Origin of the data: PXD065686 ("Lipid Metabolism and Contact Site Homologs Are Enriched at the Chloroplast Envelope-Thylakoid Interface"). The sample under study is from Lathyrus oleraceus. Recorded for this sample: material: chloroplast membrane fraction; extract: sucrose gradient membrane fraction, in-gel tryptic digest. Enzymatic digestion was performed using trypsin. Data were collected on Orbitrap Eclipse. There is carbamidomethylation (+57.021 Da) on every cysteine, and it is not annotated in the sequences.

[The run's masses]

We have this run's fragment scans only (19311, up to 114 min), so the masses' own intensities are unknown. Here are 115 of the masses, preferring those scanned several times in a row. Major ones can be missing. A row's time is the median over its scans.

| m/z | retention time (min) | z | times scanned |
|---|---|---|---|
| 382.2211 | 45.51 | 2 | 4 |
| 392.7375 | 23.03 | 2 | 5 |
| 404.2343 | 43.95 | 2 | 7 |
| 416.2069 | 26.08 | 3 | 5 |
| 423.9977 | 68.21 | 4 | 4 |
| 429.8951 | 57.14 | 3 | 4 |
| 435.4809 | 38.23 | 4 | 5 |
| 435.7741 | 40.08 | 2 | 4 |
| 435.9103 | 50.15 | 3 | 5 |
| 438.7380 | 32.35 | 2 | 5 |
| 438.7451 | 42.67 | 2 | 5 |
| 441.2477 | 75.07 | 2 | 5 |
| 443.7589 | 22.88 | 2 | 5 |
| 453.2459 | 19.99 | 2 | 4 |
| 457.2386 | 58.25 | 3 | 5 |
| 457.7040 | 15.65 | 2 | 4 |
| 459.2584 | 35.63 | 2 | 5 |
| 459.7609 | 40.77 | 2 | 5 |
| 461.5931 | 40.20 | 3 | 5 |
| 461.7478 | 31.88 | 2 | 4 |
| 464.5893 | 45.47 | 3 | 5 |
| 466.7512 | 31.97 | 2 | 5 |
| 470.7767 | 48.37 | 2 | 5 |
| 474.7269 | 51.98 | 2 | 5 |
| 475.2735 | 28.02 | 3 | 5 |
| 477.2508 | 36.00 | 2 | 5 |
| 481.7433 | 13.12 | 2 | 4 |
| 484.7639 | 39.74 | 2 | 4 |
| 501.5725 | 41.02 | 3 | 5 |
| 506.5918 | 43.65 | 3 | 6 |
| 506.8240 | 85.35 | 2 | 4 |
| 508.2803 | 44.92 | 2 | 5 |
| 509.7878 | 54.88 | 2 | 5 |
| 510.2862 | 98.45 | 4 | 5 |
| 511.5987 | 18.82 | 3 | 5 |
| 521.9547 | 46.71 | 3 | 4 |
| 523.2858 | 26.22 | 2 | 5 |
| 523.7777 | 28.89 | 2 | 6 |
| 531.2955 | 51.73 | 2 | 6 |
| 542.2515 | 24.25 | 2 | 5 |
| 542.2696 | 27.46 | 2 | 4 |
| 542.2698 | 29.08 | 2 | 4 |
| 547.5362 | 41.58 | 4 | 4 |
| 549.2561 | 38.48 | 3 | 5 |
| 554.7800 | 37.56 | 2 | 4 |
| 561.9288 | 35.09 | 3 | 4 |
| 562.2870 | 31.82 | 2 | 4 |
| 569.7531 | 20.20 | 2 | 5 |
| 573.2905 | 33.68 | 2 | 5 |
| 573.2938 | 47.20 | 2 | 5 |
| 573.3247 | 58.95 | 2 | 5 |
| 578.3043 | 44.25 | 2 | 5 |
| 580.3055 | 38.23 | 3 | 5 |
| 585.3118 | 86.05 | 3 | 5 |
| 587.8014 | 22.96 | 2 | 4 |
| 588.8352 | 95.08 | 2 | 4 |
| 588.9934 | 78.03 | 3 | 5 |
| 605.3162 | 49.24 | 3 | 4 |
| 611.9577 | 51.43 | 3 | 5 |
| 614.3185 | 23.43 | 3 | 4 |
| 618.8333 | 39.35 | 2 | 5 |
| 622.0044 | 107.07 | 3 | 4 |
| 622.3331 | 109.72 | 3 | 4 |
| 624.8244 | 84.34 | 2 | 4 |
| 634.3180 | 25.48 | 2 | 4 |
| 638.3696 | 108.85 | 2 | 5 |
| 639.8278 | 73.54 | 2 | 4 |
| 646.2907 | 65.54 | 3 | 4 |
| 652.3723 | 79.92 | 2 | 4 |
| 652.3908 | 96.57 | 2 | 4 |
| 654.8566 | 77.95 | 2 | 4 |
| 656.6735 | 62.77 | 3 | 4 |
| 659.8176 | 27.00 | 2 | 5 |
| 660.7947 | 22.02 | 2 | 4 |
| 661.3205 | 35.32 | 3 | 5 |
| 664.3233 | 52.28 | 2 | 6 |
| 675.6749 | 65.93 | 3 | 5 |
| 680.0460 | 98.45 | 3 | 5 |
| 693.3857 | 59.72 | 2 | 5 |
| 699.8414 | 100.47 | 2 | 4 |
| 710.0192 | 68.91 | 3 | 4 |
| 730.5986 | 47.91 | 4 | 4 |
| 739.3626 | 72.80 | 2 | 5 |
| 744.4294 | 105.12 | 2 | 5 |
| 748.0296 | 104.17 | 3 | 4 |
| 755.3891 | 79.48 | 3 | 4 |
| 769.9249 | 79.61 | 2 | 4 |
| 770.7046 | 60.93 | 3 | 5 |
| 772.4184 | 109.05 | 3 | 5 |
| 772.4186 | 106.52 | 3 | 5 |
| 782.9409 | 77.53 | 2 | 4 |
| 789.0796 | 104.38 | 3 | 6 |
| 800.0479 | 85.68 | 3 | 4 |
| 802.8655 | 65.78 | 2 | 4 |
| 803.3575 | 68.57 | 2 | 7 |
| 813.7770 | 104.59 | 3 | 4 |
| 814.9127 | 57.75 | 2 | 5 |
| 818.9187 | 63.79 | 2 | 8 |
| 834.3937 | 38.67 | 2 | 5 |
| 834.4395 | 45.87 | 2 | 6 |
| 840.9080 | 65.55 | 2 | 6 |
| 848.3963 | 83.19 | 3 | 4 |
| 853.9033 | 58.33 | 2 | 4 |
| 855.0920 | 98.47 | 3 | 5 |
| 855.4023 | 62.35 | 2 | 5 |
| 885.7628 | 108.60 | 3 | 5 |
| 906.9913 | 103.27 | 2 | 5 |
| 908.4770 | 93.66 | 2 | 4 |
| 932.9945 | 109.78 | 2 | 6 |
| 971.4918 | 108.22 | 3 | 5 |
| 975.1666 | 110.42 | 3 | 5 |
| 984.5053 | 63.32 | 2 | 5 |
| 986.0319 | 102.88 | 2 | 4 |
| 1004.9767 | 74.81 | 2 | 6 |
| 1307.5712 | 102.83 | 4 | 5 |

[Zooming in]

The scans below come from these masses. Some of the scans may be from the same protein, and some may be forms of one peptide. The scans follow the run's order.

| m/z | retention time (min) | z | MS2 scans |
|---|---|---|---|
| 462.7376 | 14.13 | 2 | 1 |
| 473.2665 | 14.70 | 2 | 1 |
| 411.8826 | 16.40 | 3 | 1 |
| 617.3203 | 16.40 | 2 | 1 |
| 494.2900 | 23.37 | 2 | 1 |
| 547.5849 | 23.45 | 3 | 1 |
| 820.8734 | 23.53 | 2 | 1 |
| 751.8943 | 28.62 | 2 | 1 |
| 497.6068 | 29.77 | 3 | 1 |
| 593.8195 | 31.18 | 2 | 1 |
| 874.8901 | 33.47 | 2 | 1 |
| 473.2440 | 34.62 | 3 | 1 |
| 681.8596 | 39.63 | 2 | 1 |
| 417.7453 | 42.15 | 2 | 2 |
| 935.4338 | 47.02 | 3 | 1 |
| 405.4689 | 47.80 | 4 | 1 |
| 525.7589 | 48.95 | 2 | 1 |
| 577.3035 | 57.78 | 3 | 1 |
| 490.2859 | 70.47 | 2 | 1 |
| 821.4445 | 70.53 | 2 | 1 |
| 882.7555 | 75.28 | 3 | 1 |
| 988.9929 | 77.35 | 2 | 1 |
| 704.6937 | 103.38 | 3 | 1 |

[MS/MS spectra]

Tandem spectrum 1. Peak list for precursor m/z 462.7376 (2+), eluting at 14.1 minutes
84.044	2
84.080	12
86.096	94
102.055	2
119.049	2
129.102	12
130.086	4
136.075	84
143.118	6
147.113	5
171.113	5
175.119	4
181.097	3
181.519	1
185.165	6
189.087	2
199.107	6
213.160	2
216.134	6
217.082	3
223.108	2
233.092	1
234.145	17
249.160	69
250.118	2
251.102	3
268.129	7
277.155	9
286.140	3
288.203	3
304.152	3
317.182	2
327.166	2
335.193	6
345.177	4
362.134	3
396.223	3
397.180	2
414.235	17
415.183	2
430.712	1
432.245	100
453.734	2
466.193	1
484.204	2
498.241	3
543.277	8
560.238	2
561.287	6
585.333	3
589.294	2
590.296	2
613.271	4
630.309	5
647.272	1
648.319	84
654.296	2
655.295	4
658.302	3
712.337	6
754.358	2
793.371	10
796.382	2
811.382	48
Assignment: IYSEPTSK
Chance of being right: 99%
Ion assignments:
ion	m/z
y4	432.245
imm. L/I	86.096
y6	648.319
imm. Y	136.075
a2	249.160
y7	811.382
y4-H2O	414.235
y2	234.145
y1-H2O	129.102
imm. K-NH3	84.080
y7-H2O	793.371
b2	277.155
y5-H2O	543.277
internal PTS-H2O	268.129
internal PT	199.107
y5	561.287
y3	335.193
y2-H2O	216.134
y6-H2O	630.309
y1	147.113
internal PT-CO	171.113
y1-NH3	130.086
internal PTS	286.140
internal PT-H2O	181.097
internal SE	217.082
internal YS	251.102
y3-H2O	317.182
p-H2O++	453.734
internal TS	189.087
imm. E-H2O	84.044
internal SEPT	415.183
internal YS-CO	223.108
imm. E	102.055
internal YS-H2O	233.092

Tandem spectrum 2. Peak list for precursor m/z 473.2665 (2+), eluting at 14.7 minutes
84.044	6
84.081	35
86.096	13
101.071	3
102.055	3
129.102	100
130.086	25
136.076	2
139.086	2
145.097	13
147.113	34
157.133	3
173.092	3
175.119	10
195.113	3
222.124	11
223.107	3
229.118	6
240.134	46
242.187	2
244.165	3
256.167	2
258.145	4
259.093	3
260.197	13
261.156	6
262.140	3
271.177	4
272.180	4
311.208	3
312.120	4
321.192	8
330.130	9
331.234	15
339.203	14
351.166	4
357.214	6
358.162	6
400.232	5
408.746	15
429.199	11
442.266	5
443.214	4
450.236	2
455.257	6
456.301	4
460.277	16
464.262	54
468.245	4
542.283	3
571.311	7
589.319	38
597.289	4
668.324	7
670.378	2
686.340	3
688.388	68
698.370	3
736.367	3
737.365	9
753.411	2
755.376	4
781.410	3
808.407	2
Assignment: EKVEEALK
Chance of being right: 99%
Ion assignments:
ion	m/z
y1-H2O	129.102
y6	688.388
p-H2O++	464.262
b2-H2O	240.134
y5	589.319
imm. K-NH3	84.081
y1	147.113
y1-NH3	130.086
y4	460.277
y3	331.234
y7++	408.746
b3-H2O	339.203
imm. L/I	86.096
y2	260.197
internal VEEA	429.199
internal EEA	330.130
b6-H2O	668.324
y5-H2O	571.311
internal VE	229.118
internal VEE	358.162
b3	357.214
imm. E-H2O	84.044
y7-NH3++	400.232
y4-H2O	442.266
b2	258.145
internal EEAL	443.214
b4-H2O	468.245
b5-H2O	597.289
internal EEA-H2O	312.120
a1	102.055
internal EE	259.093
b7-H2O	781.410
b6	686.340
y2-H2O	242.187
y6-H2O	670.378

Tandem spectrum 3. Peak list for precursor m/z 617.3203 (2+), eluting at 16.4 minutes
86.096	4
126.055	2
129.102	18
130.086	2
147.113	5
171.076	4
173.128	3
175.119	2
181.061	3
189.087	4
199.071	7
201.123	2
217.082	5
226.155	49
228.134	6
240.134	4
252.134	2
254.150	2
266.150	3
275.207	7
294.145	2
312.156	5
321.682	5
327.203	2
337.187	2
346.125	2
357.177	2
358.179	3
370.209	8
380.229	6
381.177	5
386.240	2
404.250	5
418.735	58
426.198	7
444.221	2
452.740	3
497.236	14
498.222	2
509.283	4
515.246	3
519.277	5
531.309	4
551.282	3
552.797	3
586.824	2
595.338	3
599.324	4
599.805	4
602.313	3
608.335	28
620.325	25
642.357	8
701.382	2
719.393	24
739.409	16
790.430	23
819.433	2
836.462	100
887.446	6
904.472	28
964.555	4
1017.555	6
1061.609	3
Assignment: ESLNAVTDEKK
Chance of being right: 99%
Ion assignments:
ion	m/z
y8	904.472
y5	620.325
y6	719.393
y7	790.430
y1-H2O	129.102
b5-H2O	497.236
b2-H2O	199.071
y2	275.207
b4-H2O	426.198
y8-NH3	887.446
y9	1017.555
b2	217.082
b3-H2O	312.156
y3	404.250
y4	519.277
y1	147.113
y9++	509.283
imm. L/I	86.096
a2	189.087
y8++	452.740
b5	515.246
y10++	552.797
y5-H2O	602.313
y1-NH3	130.086
y3-H2O	386.240
y6-H2O	701.382
internal TDE	346.125
b5-NH3	498.222

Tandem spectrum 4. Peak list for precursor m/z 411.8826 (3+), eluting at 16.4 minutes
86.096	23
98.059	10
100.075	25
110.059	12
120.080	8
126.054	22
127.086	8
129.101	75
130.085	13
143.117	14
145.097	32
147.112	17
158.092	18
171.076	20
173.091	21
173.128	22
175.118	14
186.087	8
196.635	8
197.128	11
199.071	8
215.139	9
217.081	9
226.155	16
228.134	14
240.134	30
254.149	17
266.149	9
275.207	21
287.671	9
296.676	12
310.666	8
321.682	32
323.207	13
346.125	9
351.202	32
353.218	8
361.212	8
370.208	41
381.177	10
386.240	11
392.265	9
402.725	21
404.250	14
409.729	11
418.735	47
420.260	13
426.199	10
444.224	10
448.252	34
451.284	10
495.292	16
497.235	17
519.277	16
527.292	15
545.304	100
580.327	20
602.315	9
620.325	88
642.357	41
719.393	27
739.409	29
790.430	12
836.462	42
The same neutral mass as scan 3, in a different charge state and at about the same time. Shared peaks include scan 3's b2, y1, y2, y3, y4, y5, y6 and y7.
Assignment: ESLNAVTDEKK
Chance of being right: 99%
Ion assignments:
ion	m/z
y5	620.325
y1-H2O	129.101
y6	719.393
imm. L/I	86.096
y2	275.207
y1	147.112
b5-H2O	497.235
y4	519.277
y3	404.250
y1-NH3	130.085
y7	790.430
y3-H2O	386.240
y8-NH3++	444.224
b4-H2O	426.199
internal TDE	346.125
b2	217.081
y5-H2O	602.315
y5++	310.666
b2-H2O	199.071

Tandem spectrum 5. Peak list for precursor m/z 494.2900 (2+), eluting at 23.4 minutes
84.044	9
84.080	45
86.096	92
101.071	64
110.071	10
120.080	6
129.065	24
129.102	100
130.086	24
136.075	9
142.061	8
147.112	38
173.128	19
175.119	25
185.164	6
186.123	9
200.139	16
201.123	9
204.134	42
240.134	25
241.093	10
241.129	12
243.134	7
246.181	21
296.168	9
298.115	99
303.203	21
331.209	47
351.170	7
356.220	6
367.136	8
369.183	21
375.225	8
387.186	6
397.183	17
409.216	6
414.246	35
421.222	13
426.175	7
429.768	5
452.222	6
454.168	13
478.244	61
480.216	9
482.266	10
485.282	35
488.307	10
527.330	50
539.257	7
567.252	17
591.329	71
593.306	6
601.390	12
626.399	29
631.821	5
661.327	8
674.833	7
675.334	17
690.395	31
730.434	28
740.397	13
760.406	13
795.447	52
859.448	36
Assignment: EKELLEVK
Chance of being right: 99%
Ion assignments:
ion	m/z
y1-H2O	129.102
imm. L/I	86.096
imm. K-NH3	84.080
y1	147.112
p-H2O++	485.282
y6	730.434
b2-H2O	240.134
y1-NH3	130.086
y2	246.181
y5	601.390
y4	488.307
imm. E-H2O	84.044
y3	375.225
b3	387.186
internal ELL	356.220
y7++	429.768

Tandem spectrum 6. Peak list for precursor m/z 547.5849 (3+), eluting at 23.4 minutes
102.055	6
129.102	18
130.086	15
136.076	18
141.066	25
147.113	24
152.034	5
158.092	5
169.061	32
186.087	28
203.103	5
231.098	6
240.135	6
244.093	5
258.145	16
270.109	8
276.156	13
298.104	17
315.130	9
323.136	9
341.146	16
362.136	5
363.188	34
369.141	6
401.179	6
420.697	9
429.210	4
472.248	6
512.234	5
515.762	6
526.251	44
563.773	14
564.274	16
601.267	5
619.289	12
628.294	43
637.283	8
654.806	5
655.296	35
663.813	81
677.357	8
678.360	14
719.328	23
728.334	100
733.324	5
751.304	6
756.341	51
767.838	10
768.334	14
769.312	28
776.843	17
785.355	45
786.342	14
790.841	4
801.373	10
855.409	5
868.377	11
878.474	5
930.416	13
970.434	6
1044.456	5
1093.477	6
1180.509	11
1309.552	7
Assignment: ANEAERDVTEYSEK
Chance of being right: 99%
Ion assignments:
ion	m/z
y12++	728.334
y11++	663.813
y6	756.341
y13++	785.355
y4	526.251
y10++	628.294
y5	655.296
y3	363.188
b2-NH3	169.061
b2	186.087
b7-NH3	769.312
y1	147.113
y12-H2O++	719.328
imm. Y	136.076
y1-H2O	129.102
y13-NH3++	776.843
b3-NH3	298.104
y9++ isotope	564.274
y2-H2O	258.145
y1-NH3	130.086
y9++	563.773
b7-H2O	768.334
b7	786.342
y2	276.156
y10-H2O++	619.289
b8-NH3	868.377
b3	315.130
y5-H2O	637.283
internal TE	231.098
b4-NH3	369.141
internal ERD	401.179
imm. E	102.055
internal RDVT	472.248
y8	970.434
internal NE	244.093
internal TE-CO	203.103
y11-H2O++	654.806
a2	158.092
y7	855.409

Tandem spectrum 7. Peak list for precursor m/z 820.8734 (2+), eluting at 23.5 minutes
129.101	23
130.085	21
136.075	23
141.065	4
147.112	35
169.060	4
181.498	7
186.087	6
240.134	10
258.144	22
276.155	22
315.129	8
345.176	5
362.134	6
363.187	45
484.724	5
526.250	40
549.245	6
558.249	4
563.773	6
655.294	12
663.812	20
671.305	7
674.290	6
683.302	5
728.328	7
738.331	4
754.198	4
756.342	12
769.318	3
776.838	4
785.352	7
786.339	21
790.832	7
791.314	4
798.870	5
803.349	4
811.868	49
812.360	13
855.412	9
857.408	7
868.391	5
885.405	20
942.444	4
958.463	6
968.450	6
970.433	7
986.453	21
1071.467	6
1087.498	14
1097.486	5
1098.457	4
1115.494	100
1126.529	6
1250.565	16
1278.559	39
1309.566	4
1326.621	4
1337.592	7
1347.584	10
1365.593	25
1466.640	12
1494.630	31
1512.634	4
The same neutral mass as scan 6, at another charge and at about the same time. Shared peaks include that scan's y5, y6, y7, y8, y9++, y11++, y12++ and y13++.
Assignment: ANEAERDVTEYSEK
Chance of being right: 99%
Ion assignments:
ion	m/z
b10	1115.494
p-H2O++	811.868
y3	363.187
y4	526.250
b11	1278.559
y1	147.112
b13	1494.630
b12	1365.593
imm. Y	136.075
y1-H2O	129.101
y2-H2O	258.144
y2	276.155
b7	786.339
b9	986.453
y1-NH3	130.085
b8	885.405
y11++	663.812
a11	1250.565
a10	1087.498
p-NH3++	812.360
y6	756.342
y5	655.294
a13	1466.640
b12-H2O	1347.584
y7	855.412
b3	315.129
a12	1337.592
y8	970.433
y13++	785.352
b6	671.305
y12++	728.328
a8	857.408
b2	186.087
y9++	563.773
b10-H2O++	549.245
y9	1126.529
a9	958.463
b9-H2O	968.450
b12-H2O++	674.290
b10-H2O	1097.486
b9-H2O++	484.724
b12++	683.302
y3-H2O	345.176
b2-NH3	169.060
y11	1326.621
b10++	558.249
b10-NH3	1098.457
y13-NH3++	776.838
y6-H2O	738.331
b7-NH3	769.318

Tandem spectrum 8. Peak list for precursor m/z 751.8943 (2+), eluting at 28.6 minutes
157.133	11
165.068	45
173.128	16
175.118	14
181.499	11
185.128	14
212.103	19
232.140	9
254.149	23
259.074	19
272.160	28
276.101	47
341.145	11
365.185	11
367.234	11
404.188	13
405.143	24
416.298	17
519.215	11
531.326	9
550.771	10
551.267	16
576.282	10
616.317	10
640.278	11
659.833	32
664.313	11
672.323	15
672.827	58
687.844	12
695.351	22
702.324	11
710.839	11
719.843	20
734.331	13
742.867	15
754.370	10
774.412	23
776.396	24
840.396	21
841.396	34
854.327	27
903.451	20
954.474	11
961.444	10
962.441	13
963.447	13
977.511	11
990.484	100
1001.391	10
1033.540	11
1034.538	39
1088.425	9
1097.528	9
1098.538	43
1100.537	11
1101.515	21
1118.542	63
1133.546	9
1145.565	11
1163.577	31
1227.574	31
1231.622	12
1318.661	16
Assignment: LASLQSENEDLKR
Chance of being right: 99%
Ion assignments:
ion	m/z
y8	990.484
y9	1118.542
y11++	659.833
b3	272.160
y6	774.412
b3-H2O	254.149
y12++	695.351
y9-NH3	1101.515
y7	903.451
y3	416.298
y11	1318.661
y9-NH3++	551.267
b2	185.128
y1	175.118
y10	1231.622
y9-H2O	1100.537
b4-H2O	367.234
a2	157.133
y10++	616.317
y9-H2O++	550.771
y4	531.326

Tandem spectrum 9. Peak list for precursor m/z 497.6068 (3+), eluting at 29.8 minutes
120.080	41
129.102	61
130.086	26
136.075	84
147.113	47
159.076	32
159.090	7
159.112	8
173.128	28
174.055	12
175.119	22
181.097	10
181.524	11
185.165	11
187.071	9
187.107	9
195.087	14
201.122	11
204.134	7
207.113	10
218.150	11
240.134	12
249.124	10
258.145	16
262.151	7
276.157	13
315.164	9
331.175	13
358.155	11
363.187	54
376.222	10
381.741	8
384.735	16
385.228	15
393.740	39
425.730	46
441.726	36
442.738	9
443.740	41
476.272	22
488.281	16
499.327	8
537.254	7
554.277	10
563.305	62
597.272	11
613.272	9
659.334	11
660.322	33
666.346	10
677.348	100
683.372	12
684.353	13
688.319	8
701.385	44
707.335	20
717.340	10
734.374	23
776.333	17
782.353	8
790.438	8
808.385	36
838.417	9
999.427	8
Assignment: KKLEDSLNSLSEK
Chance of being right: 99%
Ion assignments:
ion	m/z
y6	677.348
y5	563.305
b2++	129.102
y3	363.187
y1	147.113
b6	701.385
y6-NH3	660.322
y1-NH3	130.086
y4	476.272
y2-H2O	258.145
b6-NH3	684.353
y2	276.157
b6-H2O	683.372
y6-H2O	659.334
internal SLN	315.164
y7	790.438
b4	499.327

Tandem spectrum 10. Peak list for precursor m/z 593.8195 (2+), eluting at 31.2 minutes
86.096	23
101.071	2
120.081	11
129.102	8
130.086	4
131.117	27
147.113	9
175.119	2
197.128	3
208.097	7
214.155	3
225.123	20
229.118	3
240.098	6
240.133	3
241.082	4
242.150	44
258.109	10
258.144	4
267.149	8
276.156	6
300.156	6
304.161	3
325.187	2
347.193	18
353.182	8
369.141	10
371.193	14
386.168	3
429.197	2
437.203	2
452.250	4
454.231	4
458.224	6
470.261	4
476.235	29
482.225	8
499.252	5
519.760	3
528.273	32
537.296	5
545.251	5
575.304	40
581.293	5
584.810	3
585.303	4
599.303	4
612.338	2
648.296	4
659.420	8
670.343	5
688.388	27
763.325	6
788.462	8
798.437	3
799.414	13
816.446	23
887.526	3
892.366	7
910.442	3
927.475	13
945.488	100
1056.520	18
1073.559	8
Assignment: LQEQIVEAEK
Chance of being right: 99%
Ion assignments:
ion	m/z
y8	945.488
b2	242.150
y5	575.304
y9-H2O++	528.273
y4	476.235
y6	688.388
imm. L/I	86.096
y7	816.446
b2-NH3	225.123
y3	347.193
y9-NH3	1056.520
b3	371.193
y8-H2O	927.475
y7-NH3	799.414
internal QE	258.109
y1	147.113
b4-NH3	482.225
y1-H2O	129.102
b3-H2O	353.182
y4-H2O	458.224
internal VEA	300.156
y2	276.156
internal QE-H2O	240.098
b4	499.252
y2-H2O	258.144
y1-NH3	130.086
p-NH3++	585.303
internal EQIV	470.261
a2	214.155
internal VE	229.118
y7-H2O	798.437
p-H2O++	584.810
internal QEQ	386.168
internal VEAE	429.197
b5	612.338
imm. Q	101.071

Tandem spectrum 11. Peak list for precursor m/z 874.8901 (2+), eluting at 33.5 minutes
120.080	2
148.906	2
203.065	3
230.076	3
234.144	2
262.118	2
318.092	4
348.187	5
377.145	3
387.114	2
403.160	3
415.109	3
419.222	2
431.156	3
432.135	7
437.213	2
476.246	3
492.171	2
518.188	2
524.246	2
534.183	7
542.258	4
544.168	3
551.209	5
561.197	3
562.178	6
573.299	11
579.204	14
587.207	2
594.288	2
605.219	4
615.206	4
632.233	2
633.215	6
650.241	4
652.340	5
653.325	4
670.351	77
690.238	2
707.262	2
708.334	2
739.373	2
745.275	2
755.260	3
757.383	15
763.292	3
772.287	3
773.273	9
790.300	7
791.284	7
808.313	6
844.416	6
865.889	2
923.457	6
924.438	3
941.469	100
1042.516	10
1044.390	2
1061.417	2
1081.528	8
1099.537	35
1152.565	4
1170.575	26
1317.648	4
Assignment: SDDNFAGTPSSPPGANSK
Chance of being right: 99%
Ion assignments:
ion	m/z
y10	941.469
y7	670.351
y12	1099.537
y13	1170.575
y8	757.383
b5	579.204
y6	573.299
y11	1042.516
y12-H2O	1081.528
b4	432.135
b8-H2O	790.300
b8-NH3	791.284
b6-NH3	633.215
b8	808.313
b5-NH3	562.178
y10-H2O	923.457
y9	844.416
y7-H2O	652.340
a5	551.209
y3	348.187
y13-H2O	1152.565
b3	318.092
y7-NH3	653.325
y14	1317.648
b6	650.241
y10-NH3	924.438
internal DN	230.076
b4-NH3	415.109
y5	476.246
internal DNF	377.145
b2	203.065
b5-H2O	561.197
p-H2O++	865.889
b11-H2O	1061.417
internal PPGAN	437.213
internal PPGANS	524.246
internal NF	262.118
b6-H2O	632.233
y2	234.144
y8-H2O	739.373
internal DDNF	492.171
imm. F	120.080
b7-NH3	690.238
b7	707.262
y4	419.222

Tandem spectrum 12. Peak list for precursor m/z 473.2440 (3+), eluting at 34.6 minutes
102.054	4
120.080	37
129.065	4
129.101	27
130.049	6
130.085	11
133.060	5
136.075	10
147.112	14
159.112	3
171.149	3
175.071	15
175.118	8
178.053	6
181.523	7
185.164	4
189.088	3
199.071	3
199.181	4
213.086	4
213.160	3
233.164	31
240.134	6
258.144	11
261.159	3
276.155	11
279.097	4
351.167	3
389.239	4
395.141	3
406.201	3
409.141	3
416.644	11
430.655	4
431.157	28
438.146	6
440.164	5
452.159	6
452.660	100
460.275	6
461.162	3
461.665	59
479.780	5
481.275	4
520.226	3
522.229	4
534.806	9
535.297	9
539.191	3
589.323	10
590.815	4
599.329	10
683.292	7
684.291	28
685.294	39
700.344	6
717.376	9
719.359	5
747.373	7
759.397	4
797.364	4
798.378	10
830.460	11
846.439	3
Assignment: DSEQKLQEAIEK
Chance of being right: 99%
Ion assignments:
ion	m/z
y1-H2O	129.101
a2	175.071
y1	147.112
y2-H2O	258.144
y2	276.155
y1-NH3	130.085
y7	830.460
y10-H2O++	599.329
y5	589.323
y9-H2O++	534.806
y9-NH3++	535.297
y6	717.376
y4	460.275
y6-NH3	700.344
y8++	479.780
imm. E	102.054
y3	389.239
b7-H2O++	406.201

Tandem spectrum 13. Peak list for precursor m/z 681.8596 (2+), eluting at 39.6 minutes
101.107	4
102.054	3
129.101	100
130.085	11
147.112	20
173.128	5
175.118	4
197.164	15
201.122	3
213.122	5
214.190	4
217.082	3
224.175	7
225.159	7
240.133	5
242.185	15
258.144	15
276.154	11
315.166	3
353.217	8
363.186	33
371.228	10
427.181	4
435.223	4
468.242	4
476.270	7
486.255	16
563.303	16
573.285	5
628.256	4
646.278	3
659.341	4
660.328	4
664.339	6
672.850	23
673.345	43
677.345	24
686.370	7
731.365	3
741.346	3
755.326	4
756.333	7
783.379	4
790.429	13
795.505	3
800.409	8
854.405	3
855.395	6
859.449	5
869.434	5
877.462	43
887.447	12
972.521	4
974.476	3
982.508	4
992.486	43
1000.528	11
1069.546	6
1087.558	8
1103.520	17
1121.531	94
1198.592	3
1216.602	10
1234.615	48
Relative to scan 9, the neutral mass is about 128.09 Da lighter. The peaks in common include scan 9's y1, y2, y3, y4, y5, y6 and y7. Shifted by that mass: scan 9's b4 to 371.228 (b3 here), b6 to 573.285 (b5 here).
Assignment: KLEDSLNSLSEK
Chance of being right: 99%
Ion assignments:
ion	m/z
y1-H2O	129.101
y10	1121.531
y11	1234.615
p-NH3++	673.345
y9	992.486
y8	877.462
y3	363.186
y6	677.345
p-H2O++	672.850
y1	147.112
y10-H2O	1103.520
y5	563.303
b4	486.255
b2	242.185
y2-H2O	258.144
y7	790.429
b8	887.447
b9	1000.528
y1-NH3	130.085
y2	276.154
b11	1216.602
b3	371.228
b3-H2O	353.217
b7	800.409
b10	1087.558
b6	686.370
b2-NH3	225.159
b2-H2O	224.175
y4	476.270
b10-H2O	1069.546
y8-H2O	859.449
b8-H2O	869.434
internal SL-CO	173.128
b5	573.285
a1	101.107
a2	214.190
b7-NH3	783.379
b8-H2O++	435.223
b4-H2O	468.242
y9-H2O	974.476
internal SLN	315.166
internal SL	201.122
internal SE	217.082
imm. E	102.054
b11-H2O	1198.592

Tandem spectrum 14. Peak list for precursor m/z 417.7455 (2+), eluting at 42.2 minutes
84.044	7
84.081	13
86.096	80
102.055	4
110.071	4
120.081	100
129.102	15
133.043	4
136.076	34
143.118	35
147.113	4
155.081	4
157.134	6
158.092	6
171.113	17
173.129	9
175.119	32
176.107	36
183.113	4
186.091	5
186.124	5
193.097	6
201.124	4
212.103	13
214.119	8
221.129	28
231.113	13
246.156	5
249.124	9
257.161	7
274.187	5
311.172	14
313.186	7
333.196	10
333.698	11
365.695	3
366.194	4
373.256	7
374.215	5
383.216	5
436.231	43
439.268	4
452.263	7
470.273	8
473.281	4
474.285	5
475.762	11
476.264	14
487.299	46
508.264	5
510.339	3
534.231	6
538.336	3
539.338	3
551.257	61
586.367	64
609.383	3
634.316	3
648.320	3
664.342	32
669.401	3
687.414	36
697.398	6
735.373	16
Assignment: FTVNVVR
Chance of being right: 99%
Ion assignments:
ion	m/z
imm. F	120.081
y5	586.367
y4	487.299
y6	687.414
y1	175.119
a2	221.129
b2-H2O	231.113
b2	249.124
y4-NH3	470.273
y3	373.256
internal VNV	313.186
y2-NH3	257.161
y1-NH3	158.092
y2	274.187
y6-H2O	669.401

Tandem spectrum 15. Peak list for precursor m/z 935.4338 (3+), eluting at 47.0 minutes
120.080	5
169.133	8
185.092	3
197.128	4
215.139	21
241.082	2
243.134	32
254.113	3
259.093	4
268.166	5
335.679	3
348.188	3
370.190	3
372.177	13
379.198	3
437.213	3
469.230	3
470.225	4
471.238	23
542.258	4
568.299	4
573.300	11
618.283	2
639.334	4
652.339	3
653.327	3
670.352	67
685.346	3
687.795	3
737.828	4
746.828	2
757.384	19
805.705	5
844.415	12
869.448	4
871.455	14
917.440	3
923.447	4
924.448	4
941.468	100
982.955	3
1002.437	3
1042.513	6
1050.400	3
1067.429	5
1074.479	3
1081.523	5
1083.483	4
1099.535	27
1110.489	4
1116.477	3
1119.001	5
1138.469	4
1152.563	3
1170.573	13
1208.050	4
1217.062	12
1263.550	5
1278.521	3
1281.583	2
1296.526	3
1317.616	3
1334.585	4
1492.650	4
Against scan 11, this peptide measures about 1055.51 Da heavier. Recurring here: scan 11's y6, y7, y8, y9, y10, y11, y12 and y13.
Assignment: IEEPVASDSKSDDNFAGTPSSPPGANSK
Chance of being right: 99%
Ion assignments:
ion	m/z
y10	941.468
y7	670.352
b2	243.134
y12	1099.535
y10++	471.238
a2	215.139
y8	757.384
b3	372.177
y13	1170.573
y25++	1217.062
y9	844.415
y6	573.300
internal PV-CO	169.133
y11	1042.513
internal PVA	268.166
imm. F	120.080
y12-H2O	1081.523
y23++	1119.001
b6	639.334
internal PV	197.128
internal EE	259.093
b5	568.299
y10-NH3	924.448
y22++	1083.483
y23-NH3++	1110.489
internal PVASD	470.225
y25-H2O++	1208.050
y8-H2O++	370.190
y7-H2O	652.339
y8++	379.198
y7++	335.679
y7-NH3	653.327
y3	348.188
y22-H2O++	1074.479
b4	469.230
y13-H2O	1152.563
internal PPGAN	437.213
internal PS	185.092
y26++	1281.583
internal EE-H2O	241.082

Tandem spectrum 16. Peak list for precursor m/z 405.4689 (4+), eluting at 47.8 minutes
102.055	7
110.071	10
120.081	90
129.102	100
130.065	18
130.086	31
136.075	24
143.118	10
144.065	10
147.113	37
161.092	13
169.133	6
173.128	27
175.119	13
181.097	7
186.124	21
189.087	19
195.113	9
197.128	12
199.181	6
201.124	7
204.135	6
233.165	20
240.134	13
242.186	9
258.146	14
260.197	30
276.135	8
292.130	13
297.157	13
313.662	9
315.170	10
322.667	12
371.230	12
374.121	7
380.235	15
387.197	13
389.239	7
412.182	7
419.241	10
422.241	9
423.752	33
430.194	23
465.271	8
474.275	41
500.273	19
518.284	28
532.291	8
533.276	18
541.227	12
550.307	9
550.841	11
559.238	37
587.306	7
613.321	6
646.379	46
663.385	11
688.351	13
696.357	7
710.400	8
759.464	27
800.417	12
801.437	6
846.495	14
Assignment: GKEDEITSLKEELK
Chance of being right: 99%
Ion assignments:
ion	m/z
y1-H2O	129.102
y5	646.379
y8++	474.275
y1	147.113
b5	559.238
y7++	423.752
y1-NH3	130.086
y2	260.197
y4	518.284
internal SL-CO	173.128
y6	759.464
b4	430.194
b2	186.124
internal TS	189.087
y4-H2O	500.273
y6++	380.235
y7	846.495
internal KE	258.146
b3-H2O	297.157
internal TS-CO	161.092
internal KE-H2O	240.134
b5-H2O	541.227
y3-H2O	371.230
b3	315.170
y2-H2O	242.186
y8-H2O++	465.271
imm. E	102.055
internal SL	201.124
b4-H2O	412.182
internal EDE	374.121
y3	389.239

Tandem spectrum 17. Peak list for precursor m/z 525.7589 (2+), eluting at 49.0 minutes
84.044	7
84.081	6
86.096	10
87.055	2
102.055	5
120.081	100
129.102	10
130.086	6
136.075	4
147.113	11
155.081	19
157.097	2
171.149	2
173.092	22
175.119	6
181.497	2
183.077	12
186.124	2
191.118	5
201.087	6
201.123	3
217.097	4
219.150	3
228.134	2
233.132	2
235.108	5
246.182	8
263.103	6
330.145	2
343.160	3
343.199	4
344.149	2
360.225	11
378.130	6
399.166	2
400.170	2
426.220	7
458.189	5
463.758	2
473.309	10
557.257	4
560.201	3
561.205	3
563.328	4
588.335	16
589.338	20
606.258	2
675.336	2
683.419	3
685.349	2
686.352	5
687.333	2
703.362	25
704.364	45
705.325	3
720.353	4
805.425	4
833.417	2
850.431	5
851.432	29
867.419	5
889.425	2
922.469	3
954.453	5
Assignment: EAFDDLNVK
Chance of being right: 99%
Ion assignments:
ion	m/z
imm. F	120.081
y6	703.362
a2	173.092
y5	588.335
b2-H2O	183.077
y1	147.113
y3	360.225
y4	473.309
imm. L/I	86.096
y1-H2O	129.102
y2	246.182
imm. E-H2O	84.044
internal FD	263.103
internal FDD	378.130
y1-NH3	130.086
b2	201.087
imm. K-NH3	84.081
a1	102.055
internal DDLN	458.189
y7	850.431
internal FD-CO	235.108
y3-NH3	343.199
internal DLN	343.160
b5-H2O	560.201
internal LN	228.134
y6-H2O	685.349
b3-H2O	330.145
imm. N	87.055

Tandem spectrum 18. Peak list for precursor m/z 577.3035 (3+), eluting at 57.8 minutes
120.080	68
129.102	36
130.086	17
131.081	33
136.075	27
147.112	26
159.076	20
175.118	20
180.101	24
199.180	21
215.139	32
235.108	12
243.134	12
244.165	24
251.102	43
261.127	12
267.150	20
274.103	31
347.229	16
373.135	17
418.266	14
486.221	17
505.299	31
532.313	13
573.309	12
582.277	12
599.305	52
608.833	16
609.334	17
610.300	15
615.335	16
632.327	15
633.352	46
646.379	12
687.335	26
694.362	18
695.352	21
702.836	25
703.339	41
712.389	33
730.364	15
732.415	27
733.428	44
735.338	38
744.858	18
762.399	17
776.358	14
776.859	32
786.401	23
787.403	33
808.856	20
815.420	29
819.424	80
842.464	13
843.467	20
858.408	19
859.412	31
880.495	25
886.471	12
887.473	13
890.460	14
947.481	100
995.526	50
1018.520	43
Assignment: ILEENIAGAGEQSASLK
Chance of being right: 99%
Ion assignments:
ion	m/z
y10	947.481
y8	819.424
b5	599.305
y6	633.352
y11	1018.520
y1-H2O	129.102
b6	712.389
y5	505.299
y1	147.112
a2	199.180
y7	762.399
y1-NH3	130.086
internal LEEN	486.221
internal EEN	373.135
y3	347.229
y9	890.460
y4	418.266
b5-NH3	582.277
Likely interfering peptide: DKLSSTPLVVDDVNPK [z=3] - y2 244.165, b6 632.327, y6 687.335, y7 786.401, b8 842.464

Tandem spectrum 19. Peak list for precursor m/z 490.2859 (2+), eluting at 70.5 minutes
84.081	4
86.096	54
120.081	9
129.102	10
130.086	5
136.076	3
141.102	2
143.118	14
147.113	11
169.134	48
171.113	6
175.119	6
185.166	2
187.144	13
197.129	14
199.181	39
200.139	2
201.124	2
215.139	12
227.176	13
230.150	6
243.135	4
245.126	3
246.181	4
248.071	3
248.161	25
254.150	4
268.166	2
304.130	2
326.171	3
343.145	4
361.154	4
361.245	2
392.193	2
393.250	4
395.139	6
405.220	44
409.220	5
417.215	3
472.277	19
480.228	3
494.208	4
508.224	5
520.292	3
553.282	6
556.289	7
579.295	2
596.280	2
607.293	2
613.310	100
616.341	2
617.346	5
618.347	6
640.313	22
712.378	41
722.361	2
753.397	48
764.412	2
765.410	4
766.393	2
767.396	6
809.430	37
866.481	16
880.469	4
Assignment: ILISCFVK
Chance of being right: 99%
Ion assignments:
ion	m/z
imm. L/I	86.096
y6	753.397
a2	199.181
y5	640.313
y7	866.481
b2	227.176
y1	147.113
y1-H2O	129.102
imm. F	120.081
y4	553.282
internal SCF	395.139
y1-NH3	130.086
internal ISCF	508.224
internal SCFV	494.208
internal ISC-H2O	343.145
y3	393.250
imm. K-NH3	84.081
y2	246.181
internal ISC	361.154
Likely interfering peptide: VAPVGFFSR [z=2] - b2 171.113, y1 175.119, b3 268.166, y3 409.220, y4 556.289, y5 613.310, y6 712.378, y7 809.430, y8 880.469

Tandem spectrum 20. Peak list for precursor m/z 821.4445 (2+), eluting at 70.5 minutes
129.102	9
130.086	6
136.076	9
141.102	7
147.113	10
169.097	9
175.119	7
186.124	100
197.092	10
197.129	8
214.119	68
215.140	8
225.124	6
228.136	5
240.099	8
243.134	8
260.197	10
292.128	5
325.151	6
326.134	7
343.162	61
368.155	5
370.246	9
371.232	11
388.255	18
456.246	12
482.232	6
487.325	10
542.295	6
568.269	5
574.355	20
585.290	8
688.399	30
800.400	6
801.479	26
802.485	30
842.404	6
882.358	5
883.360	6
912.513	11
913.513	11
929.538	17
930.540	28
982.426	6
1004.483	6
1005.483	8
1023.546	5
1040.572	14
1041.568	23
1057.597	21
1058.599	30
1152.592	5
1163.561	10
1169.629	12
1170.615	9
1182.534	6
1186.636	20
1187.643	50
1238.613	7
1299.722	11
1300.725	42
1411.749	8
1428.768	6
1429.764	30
Assignment: NVELEQQLNSVQLK
Chance of being right: 99%
Ion assignments:
ion	m/z
a2	186.124
b2	214.119
b3	343.162
y6	688.399
y7	801.479
y9	1057.597
y5	574.355
y10	1186.636
y3	388.255
y8	929.538
y9-NH3	1040.572
y10-NH3	1169.629
b4	456.246
y8-NH3 isotope	913.513
y3-NH3	371.232
y8-NH3	912.513
y11	1299.722
y2	260.197
y4	487.325
y1	147.113
b2-NH3	197.092
y3-H2O	370.246
y1-H2O	129.102
b5	585.290
internal EL-CO	215.140
internal EL	243.134
y12-NH3	1411.749
b3-NH3	326.134
y12	1428.768
internal EL-H2O	225.124
y1-NH3	130.086
b3-H2O	325.151
internal LN	228.136

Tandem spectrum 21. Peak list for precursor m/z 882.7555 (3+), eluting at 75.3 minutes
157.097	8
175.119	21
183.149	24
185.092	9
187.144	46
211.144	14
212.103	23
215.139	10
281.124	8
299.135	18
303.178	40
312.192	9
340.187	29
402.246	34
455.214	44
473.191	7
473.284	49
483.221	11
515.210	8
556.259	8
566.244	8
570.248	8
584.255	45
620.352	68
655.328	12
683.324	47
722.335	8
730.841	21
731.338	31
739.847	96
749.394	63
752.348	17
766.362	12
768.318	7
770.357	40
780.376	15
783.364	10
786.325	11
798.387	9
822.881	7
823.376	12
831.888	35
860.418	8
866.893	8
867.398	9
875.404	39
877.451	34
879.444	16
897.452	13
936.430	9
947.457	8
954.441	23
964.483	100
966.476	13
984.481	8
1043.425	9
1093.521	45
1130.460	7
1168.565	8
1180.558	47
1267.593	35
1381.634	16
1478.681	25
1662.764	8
Assignment: TLPIEDEVSPSPNSSESQEFAVQR
Chance of being right: 99%
Ion assignments:
ion	m/z
y8	964.483
y13++	739.847
y5	620.352
y6	749.394
y4	473.284
internal PIEDEV	683.324
y10	1180.558
a2	187.144
internal PIEDE	584.255
y9	1093.521
internal PIED	455.214
y2	303.178
y16++	875.404
y11	1267.593
y15++	831.888
y7	877.451
y3	402.246
y13-NH3++	731.338
internal PIE	340.187
y13	1478.681
internal LP-CO	183.149
internal PN	212.103
y13-H2O++	730.841
y1	175.119
internal SPN	299.135
b8-H2O	879.444
y12	1381.634
b7-H2O	780.376
internal LP	211.144
b8	897.452
b9-H2O	966.476
y15-NH3++	823.376
internal PSPNS	483.221
b2	215.139
y14++	783.364
b3	312.192
y16-NH3++ isotope	867.398
internal SP	185.092
b7	798.387
internal SP-CO	157.097
b11	1168.565
b9	984.481
internal PSPNSS	570.248
internal SPN-H2O	281.124
y8-NH3	947.457
y15	1662.764
internal PNSSE	515.210
y16-NH3++	866.893
y7-NH3	860.418
y15-H2O++	822.881
internal EDEV	473.191

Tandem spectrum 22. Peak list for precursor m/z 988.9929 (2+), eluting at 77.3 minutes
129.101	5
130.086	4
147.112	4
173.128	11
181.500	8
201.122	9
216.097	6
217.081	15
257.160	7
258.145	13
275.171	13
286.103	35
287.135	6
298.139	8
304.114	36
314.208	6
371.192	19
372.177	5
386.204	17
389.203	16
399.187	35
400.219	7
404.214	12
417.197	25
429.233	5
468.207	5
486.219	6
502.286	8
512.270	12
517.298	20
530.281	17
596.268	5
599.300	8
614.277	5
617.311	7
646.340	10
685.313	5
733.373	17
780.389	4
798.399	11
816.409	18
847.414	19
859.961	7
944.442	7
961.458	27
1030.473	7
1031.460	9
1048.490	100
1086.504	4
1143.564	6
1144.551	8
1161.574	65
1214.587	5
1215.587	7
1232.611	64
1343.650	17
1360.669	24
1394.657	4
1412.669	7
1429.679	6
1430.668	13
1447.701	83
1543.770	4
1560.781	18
Assignment: TDSLLSQALSNNSELEQK
Chance of being right: 99%
Ion assignments:
ion	m/z
y9	1048.490
y13	1447.701
y10	1161.574
y11	1232.611
b3	304.114
b3-H2O	286.103
b4-H2O	399.187
y8	961.458
b4	417.197
y12	1360.669
y4	517.298
y7	847.414
internal LEQ	371.192
y14	1560.781
b8	816.409
b5	530.281
y12-NH3	1343.650
y3-H2O	386.204
y6	733.373
a4	389.203
b2	217.081
y2-NH3	258.145
y2	275.171
y13-NH3	1430.668
y3	404.214
b5-H2O	512.270
internal SL-CO	173.128
b8-H2O	798.399
y5	646.340
internal SL	201.122
y9-NH3	1031.460
a5	502.286
y10-NH3	1144.551
b6-H2O	599.300
y11-NH3	1215.587
y2-H2O	257.160
b6	617.311
internal LSQA	400.219
y9-H2O	1030.473
y13-H2O	1429.679
internal SQA	287.135
y10-H2O	1143.564
internal SQ	216.097
internal SLL	314.208
internal ELE	372.177
y1-H2O	129.101
internal DSLL	429.233
y14-NH3	1543.770
y1	147.112
y1-NH3	130.086

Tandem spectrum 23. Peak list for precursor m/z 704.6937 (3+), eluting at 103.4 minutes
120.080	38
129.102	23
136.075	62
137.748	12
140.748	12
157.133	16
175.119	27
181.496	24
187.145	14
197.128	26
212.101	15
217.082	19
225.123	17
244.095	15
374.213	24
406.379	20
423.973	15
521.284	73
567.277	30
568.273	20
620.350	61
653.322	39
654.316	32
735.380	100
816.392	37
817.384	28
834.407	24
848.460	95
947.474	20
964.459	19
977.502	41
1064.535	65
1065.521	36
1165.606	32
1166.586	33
Assignment: QLENVSYLTSELDVFQAR
Chance of being right: 99%
Ion assignments:
ion	m/z
y6	735.380
y7	848.460
y4	521.284
y9	1064.535
imm. Y	136.075
y5	620.350
y8	977.502
b6-H2O	653.322
imm. F	120.080
b7-H2O	816.392
b6-NH3	654.316
b5-NH3	567.277
b7-NH3	817.384
y1	175.119
b7	834.407
y3	374.213
b8	947.474
internal SE	217.082
b2-NH3	225.123
internal EN	244.095

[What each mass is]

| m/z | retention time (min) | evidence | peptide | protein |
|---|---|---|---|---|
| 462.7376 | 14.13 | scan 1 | IYSEPTSK | Uncharacterized protein (A0A9D4WMH7) |
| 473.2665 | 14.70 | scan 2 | EKVEEALK | Uncharacterized protein (A0A9D4VSV0) |
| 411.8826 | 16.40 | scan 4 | ESLNAVTDEKK | Uncharacterized protein (A0A9D4VSV0) |
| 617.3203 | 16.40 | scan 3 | ESLNAVTDEKK | Uncharacterized protein (A0A9D4VSV0) |
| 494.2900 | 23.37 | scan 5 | EKELLEVK | Uncharacterized protein (A0A9D4VSV0) |
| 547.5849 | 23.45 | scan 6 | ANEAERDVTEYSEK | Uncharacterized protein (A0A9D4VSV0) |
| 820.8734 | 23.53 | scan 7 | ANEAERDVTEYSEK | Uncharacterized protein (A0A9D4VSV0) |
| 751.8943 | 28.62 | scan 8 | LASLQSENEDLKR | Uncharacterized protein (A0A9D4VSV0) |
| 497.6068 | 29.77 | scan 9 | KKLEDSLNSLSEK | Uncharacterized protein (A0A9D4VSV0) |
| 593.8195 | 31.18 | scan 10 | LQEQIVEAEK | Uncharacterized protein (A0A9D4VSV0) |
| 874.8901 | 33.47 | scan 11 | SDDNFAGTPSSPPGANSK | Uncharacterized protein (A0A9D4WMH7) |
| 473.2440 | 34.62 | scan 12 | DSEQKLQEAIEK | Uncharacterized protein (A0A9D4VSV0) |
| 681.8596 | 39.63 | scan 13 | KLEDSLNSLSEK | Uncharacterized protein (A0A9D4VSV0) |
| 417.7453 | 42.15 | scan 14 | FTVNVVR | Uncharacterized protein (A0A9D4WMH7) |
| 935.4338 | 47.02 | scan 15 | IEEPVASDSKSDDNFAGTPSSPPGANSK | Uncharacterized protein (A0A9D4WMH7) |
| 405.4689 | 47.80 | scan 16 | GKEDEITSLKEELK | Uncharacterized protein (A0A9D4VSV0) |
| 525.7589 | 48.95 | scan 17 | EAFDDLNVK | Uncharacterized protein (A0A9D4VSV0) |
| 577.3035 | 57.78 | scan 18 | ILEENIAGAGEQSASLK | Uncharacterized protein (A0A9D4VSV0) |
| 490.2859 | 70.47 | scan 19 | ILISCFVK | Uncharacterized protein (A0A9D4WMH7) |
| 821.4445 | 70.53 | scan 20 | NVELEQQLNSVQLK | Uncharacterized protein (A0A9D4VSV0) |
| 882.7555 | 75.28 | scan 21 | TLPIEDEVSPSPNSSESQEFAVQR | Uncharacterized protein (A0A9D4WMH7) |
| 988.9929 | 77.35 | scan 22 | TDSLLSQALSNNSELEQK | Uncharacterized protein (A0A9D4VSV0) |
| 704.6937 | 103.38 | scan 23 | QLENVSYLTSELDVFQAR | Uncharacterized protein (A0A9D4VSV0) |

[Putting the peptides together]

- Scans 1, 11, 14, 15, 19 and 21: 6 peptides of Uncharacterized protein (KIW84_051591, A0A9D4WMH7). These scans cover residues 356-362, 426-433, 472-479, 531-558 and 647-670 of its 687 residues.
- Scans 2, 3, 4, 5, 6, 7, 8, 9, 10, 12, 13, 16, 17, 18, 20, 22 and 23: 15 peptides of Uncharacterized protein (KIW84_074098, A0A9D4VSV0). These scans cover residues 142-151, 171-187, 246-259, 269-276, 432-449, 506-533, 663-680, 700-722, 799-810, 827-843 and 853-865 of its 1360 residues.